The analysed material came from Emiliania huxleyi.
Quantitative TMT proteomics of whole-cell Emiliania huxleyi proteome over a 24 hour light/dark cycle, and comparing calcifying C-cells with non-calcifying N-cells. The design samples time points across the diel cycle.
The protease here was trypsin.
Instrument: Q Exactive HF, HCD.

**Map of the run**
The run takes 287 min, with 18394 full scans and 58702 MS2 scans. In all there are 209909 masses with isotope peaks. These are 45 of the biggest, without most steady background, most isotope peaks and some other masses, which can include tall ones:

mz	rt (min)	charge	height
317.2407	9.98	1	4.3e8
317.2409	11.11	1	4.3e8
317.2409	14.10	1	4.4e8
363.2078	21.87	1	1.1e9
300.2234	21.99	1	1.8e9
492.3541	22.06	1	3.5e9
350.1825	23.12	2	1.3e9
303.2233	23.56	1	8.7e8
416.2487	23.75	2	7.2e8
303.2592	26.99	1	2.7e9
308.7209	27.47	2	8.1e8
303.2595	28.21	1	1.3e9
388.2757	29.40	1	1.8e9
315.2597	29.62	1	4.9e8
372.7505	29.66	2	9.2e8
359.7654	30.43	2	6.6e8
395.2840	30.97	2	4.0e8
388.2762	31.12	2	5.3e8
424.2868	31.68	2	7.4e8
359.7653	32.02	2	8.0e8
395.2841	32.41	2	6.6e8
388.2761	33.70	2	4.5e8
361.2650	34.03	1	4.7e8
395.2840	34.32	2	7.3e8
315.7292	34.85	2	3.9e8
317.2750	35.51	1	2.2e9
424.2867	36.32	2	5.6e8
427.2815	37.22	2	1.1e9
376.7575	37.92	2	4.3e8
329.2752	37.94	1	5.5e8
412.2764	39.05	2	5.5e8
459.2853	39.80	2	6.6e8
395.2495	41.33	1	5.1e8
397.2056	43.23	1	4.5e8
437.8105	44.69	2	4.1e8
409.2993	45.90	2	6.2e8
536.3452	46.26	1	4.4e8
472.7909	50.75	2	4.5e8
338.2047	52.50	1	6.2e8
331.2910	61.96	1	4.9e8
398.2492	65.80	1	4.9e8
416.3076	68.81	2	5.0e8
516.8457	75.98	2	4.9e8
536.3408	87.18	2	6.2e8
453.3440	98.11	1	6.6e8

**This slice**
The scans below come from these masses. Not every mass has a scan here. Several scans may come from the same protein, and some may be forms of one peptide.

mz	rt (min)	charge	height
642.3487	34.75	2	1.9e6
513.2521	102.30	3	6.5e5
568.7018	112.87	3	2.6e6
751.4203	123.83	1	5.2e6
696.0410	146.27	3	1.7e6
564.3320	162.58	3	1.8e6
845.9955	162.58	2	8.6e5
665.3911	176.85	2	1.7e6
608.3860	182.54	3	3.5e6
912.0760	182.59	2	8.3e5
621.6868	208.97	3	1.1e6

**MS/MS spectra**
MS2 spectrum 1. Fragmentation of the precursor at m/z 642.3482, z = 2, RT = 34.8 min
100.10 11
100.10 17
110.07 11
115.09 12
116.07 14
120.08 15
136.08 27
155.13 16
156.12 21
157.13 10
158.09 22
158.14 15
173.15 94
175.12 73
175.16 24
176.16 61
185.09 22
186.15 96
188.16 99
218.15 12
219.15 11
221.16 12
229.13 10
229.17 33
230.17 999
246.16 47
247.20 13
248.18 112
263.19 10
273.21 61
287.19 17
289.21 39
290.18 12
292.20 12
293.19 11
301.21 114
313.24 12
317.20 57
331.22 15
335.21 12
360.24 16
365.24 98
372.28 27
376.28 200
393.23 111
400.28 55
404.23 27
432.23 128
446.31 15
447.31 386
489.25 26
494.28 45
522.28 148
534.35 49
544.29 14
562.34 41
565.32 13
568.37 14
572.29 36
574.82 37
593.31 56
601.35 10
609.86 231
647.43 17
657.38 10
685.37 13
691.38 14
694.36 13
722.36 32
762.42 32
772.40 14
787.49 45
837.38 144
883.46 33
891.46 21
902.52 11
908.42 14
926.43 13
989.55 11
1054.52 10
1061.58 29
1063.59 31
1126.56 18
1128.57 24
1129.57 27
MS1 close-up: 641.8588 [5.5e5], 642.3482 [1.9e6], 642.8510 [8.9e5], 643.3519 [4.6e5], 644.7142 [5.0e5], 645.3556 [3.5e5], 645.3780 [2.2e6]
Fragment assignments:
376.28	y1
447.31	y2
562.34	y3
691.38	y4
762.42	y5
891.46	y6
393.23	b1
522.28	b2
593.31	b3
722.36	b4
837.38	b5
908.42	b6
365.24	a1
494.28	a2
565.32	a3
694.36	a4
136.08	immonium Y
230.17	tag ion
Peptide call: [TMT6plex]-YEAEDAK[TMT6plex] 0.99
Source protein: RRM domain-containing protein (EMIHUDRAFT_51173, R1BWM0)

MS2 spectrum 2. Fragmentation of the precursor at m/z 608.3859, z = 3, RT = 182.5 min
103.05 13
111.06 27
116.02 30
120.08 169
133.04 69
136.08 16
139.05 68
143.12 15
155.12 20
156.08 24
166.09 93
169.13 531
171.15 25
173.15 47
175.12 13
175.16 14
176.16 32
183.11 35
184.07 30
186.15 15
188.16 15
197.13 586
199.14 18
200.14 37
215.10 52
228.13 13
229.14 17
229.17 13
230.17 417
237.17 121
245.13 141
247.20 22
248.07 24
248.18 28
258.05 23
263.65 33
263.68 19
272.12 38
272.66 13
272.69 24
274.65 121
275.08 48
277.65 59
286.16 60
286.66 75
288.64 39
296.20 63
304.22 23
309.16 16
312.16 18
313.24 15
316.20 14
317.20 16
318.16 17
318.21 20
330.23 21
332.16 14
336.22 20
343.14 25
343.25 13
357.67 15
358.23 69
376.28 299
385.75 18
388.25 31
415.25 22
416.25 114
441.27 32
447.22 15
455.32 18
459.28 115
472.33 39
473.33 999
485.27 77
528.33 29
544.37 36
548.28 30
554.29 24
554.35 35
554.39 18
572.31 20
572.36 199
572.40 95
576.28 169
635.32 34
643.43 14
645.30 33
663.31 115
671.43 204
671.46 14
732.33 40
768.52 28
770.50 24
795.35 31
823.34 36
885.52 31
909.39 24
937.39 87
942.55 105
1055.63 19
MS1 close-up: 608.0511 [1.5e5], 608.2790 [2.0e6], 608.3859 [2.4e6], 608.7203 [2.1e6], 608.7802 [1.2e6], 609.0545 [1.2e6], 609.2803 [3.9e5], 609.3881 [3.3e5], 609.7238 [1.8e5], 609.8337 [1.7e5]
Fragment assignments:
376.28	y1
473.33	y2
237.17	y2++
572.40	y3
671.46	y4
768.52	y5
358.23	b1
459.28	b2
572.36	b3
671.43	b4
770.50	b5
885.52	b6
942.55	b7
1055.63	b8
455.32	y2-H2O
554.39	y3-H2O
441.27	b2-H2O
554.35	b3-H2O
330.23	a1
544.37	a3
643.43	a4
272.12	int(VDG)
296.20	int(PVV)
230.17	tag ion
Peptide call: [TMT6plex]-QTIVVDGLPVVPK[TMT6plex] 0.99
Source protein: RRM domain-containing protein (EMIHUDRAFT_51173, R1BWM0)

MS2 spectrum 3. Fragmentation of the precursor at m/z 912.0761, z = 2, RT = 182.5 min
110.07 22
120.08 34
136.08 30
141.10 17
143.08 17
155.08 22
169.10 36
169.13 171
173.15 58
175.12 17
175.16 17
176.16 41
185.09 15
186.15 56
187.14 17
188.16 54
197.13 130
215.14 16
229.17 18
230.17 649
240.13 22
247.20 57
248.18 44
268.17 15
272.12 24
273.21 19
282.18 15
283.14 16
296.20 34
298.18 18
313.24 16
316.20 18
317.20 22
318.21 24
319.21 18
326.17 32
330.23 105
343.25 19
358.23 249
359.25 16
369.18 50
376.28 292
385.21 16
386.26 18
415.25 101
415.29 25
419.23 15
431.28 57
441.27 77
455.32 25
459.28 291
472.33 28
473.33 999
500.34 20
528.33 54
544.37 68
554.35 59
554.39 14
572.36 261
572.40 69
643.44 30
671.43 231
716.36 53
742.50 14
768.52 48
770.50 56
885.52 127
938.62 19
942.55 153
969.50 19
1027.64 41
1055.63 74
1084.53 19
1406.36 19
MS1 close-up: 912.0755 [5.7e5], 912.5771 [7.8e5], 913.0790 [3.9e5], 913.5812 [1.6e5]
The same neutral mass as scan 2, in a different charge state and at about the same time. Recurring here: scan 2's b5, b6, b7, b8, y1, y2, y3 and y5.
Fragment assignments:
376.28	y1
473.33	y2
572.40	y3
768.52	y5
938.62	y7
358.23	b1
459.28	b2
572.36	b3
671.43	b4
770.50	b5
885.52	b6
942.55	b7
1055.63	b8
359.25	y1-NH3
455.32	y2-H2O
554.39	y3-H2O
441.27	b2-H2O
554.35	b3-H2O
330.23	a1
431.28	a2
544.37	a3
643.44	a4
742.50	a5
1027.64	a8
169.13	int(PV-CO)
187.14	int(TI-CO)
197.13	int(PV)
215.14	int(TI)
268.17	int(GLP)
272.12	int(VDG)
296.20	int(PVV)
385.21	int(VDGL)
230.17	tag ion
Peptide call: [TMT6plex]-QTIVVDGLPVVPK[TMT6plex] 0.99
Source protein: RRM domain-containing protein (EMIHUDRAFT_51173, R1BWM0)

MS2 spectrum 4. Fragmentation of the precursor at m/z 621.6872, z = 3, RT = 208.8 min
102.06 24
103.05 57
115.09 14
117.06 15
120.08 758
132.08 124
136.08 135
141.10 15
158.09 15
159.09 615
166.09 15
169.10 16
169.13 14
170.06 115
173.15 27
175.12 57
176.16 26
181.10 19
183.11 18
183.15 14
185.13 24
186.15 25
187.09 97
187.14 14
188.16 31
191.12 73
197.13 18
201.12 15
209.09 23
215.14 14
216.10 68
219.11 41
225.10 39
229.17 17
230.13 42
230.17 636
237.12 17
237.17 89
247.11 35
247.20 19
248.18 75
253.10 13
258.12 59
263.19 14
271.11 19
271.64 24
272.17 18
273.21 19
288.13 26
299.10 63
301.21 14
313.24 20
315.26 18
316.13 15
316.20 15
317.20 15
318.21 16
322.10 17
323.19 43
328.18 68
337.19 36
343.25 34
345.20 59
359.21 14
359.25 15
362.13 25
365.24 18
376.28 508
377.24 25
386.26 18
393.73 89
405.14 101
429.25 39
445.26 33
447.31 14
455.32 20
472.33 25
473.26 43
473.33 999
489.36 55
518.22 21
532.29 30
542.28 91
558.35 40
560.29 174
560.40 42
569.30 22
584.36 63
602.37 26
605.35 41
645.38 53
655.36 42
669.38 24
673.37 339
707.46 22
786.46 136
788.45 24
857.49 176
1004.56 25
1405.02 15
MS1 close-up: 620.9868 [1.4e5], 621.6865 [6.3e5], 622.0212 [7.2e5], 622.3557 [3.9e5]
Fragment assignments:
376.28	y1
473.33	y2
237.17	y2++
602.37	y3
788.45	y4
345.20	b1
473.26	b2
560.29	b3
673.37	b4
786.46	b5
857.49	b6
1004.56	b7
359.25	y1-NH3
455.32	y2-H2O
584.36	y3-H2O
542.28	b3-H2O
655.36	b4-H2O
317.20	a1
445.26	a2
532.29	a3
645.38	a4
183.11	int(SI-H2O)
185.13	int(LA)
191.12	int(AF-CO)
201.12	int(SI)
219.11	int(AF)
230.13	int(AW-CO)
258.12	int(AW)
288.13	int(WE-CO)
316.13	int(WE)
102.06	immonium E
120.08	immonium F
159.09	immonium W
230.17	tag ion
Peptide call: [TMT6plex]-DQSILAFAWEPK[TMT6plex] 0.99
Source protein: RRM domain-containing protein (EMIHUDRAFT_51173, R1BWM0)

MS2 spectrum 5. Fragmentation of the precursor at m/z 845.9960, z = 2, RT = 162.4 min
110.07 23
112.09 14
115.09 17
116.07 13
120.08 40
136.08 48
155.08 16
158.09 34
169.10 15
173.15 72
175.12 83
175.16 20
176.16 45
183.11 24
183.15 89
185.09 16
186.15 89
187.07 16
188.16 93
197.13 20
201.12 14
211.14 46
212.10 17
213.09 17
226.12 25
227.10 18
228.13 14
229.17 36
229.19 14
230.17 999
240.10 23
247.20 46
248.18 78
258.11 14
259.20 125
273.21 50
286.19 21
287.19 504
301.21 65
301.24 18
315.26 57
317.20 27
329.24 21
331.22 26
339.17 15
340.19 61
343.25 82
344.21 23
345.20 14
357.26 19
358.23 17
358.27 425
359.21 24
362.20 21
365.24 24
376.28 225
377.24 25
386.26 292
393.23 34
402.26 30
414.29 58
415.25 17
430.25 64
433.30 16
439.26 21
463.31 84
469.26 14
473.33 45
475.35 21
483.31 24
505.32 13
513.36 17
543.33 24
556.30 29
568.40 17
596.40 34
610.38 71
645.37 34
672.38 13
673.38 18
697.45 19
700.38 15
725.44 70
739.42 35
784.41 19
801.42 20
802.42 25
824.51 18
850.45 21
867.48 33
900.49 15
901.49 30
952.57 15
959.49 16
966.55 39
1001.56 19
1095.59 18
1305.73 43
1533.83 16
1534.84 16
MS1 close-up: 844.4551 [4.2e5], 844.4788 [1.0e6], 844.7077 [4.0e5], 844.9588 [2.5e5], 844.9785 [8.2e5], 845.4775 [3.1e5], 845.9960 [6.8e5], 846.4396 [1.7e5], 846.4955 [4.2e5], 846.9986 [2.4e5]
Fragment assignments:
376.28	y1
463.31	y2
610.38	y3
739.42	y4
867.48	y5
966.55	y6
1095.59	y7
1305.73	y9
287.19	b1
386.26	b2
483.31	b3
596.40	b4
725.44	b5
824.51	b6
952.57	b7
850.45	y5-NH3
259.20	a1
358.27	a2
568.40	a4
697.45	a5
340.19	int(PIE)
439.26	int(VPIE)
120.08	immonium F
230.17	tag ion
Peptide call: [TMT6plex]-GVPIEVQEFSK[TMT6plex] 0.99
Source protein: RRM domain-containing protein (EMIHUDRAFT_51173, R1BWM0)

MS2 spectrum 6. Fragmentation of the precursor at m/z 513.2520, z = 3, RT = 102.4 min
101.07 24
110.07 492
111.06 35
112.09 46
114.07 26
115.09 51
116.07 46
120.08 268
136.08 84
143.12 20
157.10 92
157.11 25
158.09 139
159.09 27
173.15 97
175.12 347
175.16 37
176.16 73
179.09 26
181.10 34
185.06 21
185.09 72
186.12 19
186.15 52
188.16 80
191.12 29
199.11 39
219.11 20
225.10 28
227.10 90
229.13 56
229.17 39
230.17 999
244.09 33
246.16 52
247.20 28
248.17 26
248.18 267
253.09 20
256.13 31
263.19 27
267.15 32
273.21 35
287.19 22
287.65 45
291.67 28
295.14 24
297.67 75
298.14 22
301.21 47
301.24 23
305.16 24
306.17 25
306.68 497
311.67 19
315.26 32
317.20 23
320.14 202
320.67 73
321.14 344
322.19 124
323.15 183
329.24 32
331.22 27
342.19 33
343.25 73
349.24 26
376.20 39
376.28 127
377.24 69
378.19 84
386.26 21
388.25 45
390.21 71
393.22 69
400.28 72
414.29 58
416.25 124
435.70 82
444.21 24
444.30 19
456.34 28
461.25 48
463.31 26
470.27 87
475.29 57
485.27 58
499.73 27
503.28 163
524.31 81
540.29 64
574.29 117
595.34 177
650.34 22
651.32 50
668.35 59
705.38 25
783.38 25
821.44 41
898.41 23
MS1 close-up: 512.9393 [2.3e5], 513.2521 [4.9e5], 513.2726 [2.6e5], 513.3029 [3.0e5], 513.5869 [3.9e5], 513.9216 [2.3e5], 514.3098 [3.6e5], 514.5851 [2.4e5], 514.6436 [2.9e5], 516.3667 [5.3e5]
Fragment assignments:
175.12	y1
246.16	y2
393.22	y3
540.29	y4
668.35	y5
783.38	y6
898.41	y7
416.25	b1
503.28	b2
320.67	b3++
378.19	b4++
435.70	b5++
499.73	b6++
157.11	y1-H2O
158.09	y1-NH3
229.13	y2-NH3
376.20	y3-NH3
651.32	y5-NH3
485.27	b2-H2O
311.67	b3-H2O++
388.25	a1
475.29	a2
101.07	immonium Q
110.07	immonium H
112.09	immonium R-NH3
120.08	immonium F
159.09	immonium W
230.17	tag ion
Peptide call: [TMT6plex]-WSHDDQFFAR 0.99
Source protein: RRM domain-containing protein (EMIHUDRAFT_51173, R1BWM0)

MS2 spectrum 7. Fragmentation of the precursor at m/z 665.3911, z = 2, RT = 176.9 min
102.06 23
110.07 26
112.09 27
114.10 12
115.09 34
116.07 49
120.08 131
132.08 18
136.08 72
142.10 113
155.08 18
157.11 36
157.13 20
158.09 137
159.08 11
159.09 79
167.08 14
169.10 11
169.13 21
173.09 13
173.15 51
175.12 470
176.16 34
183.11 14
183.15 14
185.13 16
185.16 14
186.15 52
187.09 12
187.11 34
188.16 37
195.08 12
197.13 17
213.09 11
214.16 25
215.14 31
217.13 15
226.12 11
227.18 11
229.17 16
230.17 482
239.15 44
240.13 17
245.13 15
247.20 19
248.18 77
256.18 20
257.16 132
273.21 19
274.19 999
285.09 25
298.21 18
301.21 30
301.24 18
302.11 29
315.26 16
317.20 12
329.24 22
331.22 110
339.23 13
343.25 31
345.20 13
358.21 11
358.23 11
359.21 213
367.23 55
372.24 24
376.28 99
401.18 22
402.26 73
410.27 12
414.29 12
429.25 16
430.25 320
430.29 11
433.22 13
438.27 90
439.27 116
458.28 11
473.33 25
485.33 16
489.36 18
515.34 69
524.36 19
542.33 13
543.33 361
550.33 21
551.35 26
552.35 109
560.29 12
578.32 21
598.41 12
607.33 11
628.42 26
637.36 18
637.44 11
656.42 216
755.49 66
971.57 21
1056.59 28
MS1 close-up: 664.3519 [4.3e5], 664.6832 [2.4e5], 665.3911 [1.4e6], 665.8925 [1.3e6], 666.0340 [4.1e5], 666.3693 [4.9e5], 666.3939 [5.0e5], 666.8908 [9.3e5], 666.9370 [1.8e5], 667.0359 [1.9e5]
Fragment assignments:
175.12	y1
274.19	y2
971.57	y8
359.21	b1
430.25	b2
543.33	b3
656.42	b4
755.49	b5
1056.59	b7
157.11	y1-H2O
158.09	y1-NH3
256.18	y2-H2O
257.16	y2-NH3
331.22	a1
402.26	a2
515.34	a3
628.42	a4
157.13	int(AL-CO)
185.13	int(AL)
227.18	int(LI)
298.21	int(ALI)
302.11	int(WD)
401.18	int(VWD)
102.06	immonium E
112.09	immonium R-NH3
159.09	immonium W
230.17	tag ion
Peptide call: [TMT6plex]-EALIVWDVR 0.99
Source protein: RRM domain-containing protein (EMIHUDRAFT_51173, R1BWM0)

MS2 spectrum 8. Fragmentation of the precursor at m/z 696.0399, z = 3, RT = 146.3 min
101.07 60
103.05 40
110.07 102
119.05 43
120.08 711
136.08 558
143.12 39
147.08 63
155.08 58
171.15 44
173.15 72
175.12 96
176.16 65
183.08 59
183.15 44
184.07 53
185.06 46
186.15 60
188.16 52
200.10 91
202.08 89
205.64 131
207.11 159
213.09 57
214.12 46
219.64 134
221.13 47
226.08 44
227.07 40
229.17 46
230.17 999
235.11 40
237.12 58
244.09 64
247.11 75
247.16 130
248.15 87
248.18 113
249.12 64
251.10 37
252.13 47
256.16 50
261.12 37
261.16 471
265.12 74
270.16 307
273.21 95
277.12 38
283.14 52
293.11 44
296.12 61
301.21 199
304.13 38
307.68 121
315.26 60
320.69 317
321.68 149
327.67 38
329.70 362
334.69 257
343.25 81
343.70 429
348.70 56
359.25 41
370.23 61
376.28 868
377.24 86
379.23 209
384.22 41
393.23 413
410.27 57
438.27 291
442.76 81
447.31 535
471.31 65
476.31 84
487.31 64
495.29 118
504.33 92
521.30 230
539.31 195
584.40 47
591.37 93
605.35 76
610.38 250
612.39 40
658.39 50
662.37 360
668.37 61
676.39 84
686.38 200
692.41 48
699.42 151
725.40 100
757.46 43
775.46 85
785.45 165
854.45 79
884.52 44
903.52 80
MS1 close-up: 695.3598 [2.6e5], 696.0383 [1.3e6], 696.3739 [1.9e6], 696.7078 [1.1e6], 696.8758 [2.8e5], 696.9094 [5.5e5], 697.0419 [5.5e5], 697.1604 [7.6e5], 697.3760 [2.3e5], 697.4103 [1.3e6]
Fragment assignments:
376.28	y1
447.31	y2
610.38	y3
725.40	y4
854.45	y5
301.21	b1
438.27	b2
219.64	b2++
539.31	b3
270.16	b3++
686.38	b4
343.70	b4++
785.45	b5
393.23	b5++
884.52	b6
442.76	b6++
359.25	y1-NH3
521.30	b3-H2O
261.16	b3-H2O++
668.37	b4-H2O
334.69	b4-H2O++
384.22	b5-H2O++
273.21	a1
410.27	a2
658.39	a4
757.46	a5
184.07	int(NS-H2O)
202.08	int(NS)
207.11	int(SF-CO)
214.12	int(VN)
221.13	int(TF-CO)
235.11	int(SF)
249.12	int(TF)
277.12	int(FE)
110.07	immonium H
120.08	immonium F
136.08	immonium Y
230.17	tag ion
Peptide call: [TMT6plex]-AHTFVVNSFEDYAK[TMT6plex] 0.99
Source protein: RRM domain-containing protein (EMIHUDRAFT_51173, R1BWM0)

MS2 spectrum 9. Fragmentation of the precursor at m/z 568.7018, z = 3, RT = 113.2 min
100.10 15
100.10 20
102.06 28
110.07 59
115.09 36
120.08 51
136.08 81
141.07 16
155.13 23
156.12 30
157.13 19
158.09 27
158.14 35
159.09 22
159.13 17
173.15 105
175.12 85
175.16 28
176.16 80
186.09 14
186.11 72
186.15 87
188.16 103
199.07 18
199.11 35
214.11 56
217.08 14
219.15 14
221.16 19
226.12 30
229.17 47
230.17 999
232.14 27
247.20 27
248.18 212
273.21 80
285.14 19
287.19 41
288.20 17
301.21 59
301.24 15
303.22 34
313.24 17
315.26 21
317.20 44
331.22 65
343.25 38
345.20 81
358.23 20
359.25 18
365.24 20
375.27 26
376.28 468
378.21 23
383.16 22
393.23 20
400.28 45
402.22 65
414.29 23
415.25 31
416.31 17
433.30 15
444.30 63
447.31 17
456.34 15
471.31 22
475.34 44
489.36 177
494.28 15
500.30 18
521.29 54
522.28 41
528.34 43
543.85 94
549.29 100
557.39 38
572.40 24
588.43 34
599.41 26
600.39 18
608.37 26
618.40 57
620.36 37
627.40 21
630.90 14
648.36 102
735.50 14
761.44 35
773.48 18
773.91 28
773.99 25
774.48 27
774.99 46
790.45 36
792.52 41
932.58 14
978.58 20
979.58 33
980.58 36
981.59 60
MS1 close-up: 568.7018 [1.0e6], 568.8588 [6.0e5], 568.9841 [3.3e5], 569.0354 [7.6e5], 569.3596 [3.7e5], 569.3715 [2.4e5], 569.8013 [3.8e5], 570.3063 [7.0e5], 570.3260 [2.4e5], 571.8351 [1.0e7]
Fragment assignments:
376.28	y1
489.36	y2
618.40	y3
790.45	y5
630.90	y7++
331.22	b1
444.30	b2
557.39	b3
543.85	b6++
608.37	b7++
359.25	y1-NH3
600.39	y3-H2O
303.22	a1
416.31	a2
102.06	immonium E
230.17	tag ion
Peptide call: [TMT6plex]-TLLK[TMT6plex]GDELK[TMT6plex] 0.99
Source protein: RRM domain-containing protein (EMIHUDRAFT_51173, R1BWM0)

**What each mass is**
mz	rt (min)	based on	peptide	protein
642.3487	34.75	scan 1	[TMT6plex]-YEAEDAK[TMT6plex]	RRM domain-containing protein (R1BWM0)
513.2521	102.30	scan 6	[TMT6plex]-WSHDDQFFAR	RRM domain-containing protein (R1BWM0)
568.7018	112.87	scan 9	[TMT6plex]-TLLK[TMT6plex]GDELK[TMT6plex]	RRM domain-containing protein (R1BWM0)
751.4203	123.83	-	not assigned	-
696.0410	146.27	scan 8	[TMT6plex]-AHTFVVNSFEDYAK[TMT6plex]	RRM domain-containing protein (R1BWM0)
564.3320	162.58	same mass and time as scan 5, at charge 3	[TMT6plex]-GVPIEVQEFSK[TMT6plex]	RRM domain-containing protein (R1BWM0)
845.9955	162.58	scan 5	[TMT6plex]-GVPIEVQEFSK[TMT6plex]	RRM domain-containing protein (R1BWM0)
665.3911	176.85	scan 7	[TMT6plex]-EALIVWDVR	RRM domain-containing protein (R1BWM0)
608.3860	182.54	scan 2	[TMT6plex]-QTIVVDGLPVVPK[TMT6plex]	RRM domain-containing protein (R1BWM0)
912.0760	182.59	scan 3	[TMT6plex]-QTIVVDGLPVVPK[TMT6plex]	RRM domain-containing protein (R1BWM0)
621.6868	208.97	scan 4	[TMT6plex]-DQSILAFAWEPK[TMT6plex]	RRM domain-containing protein (R1BWM0)

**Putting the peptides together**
- Scans 1, 2, 3, 4, 5, 6, 7, 8 and 9: 8 peptides of RRM domain-containing protein (EMIHUDRAFT_51173, R1BWM0). These scans cover residues 12-24, 81-94, 224-232, 257-266, 387-409, 566-572 and 575-583 of its 594 residues.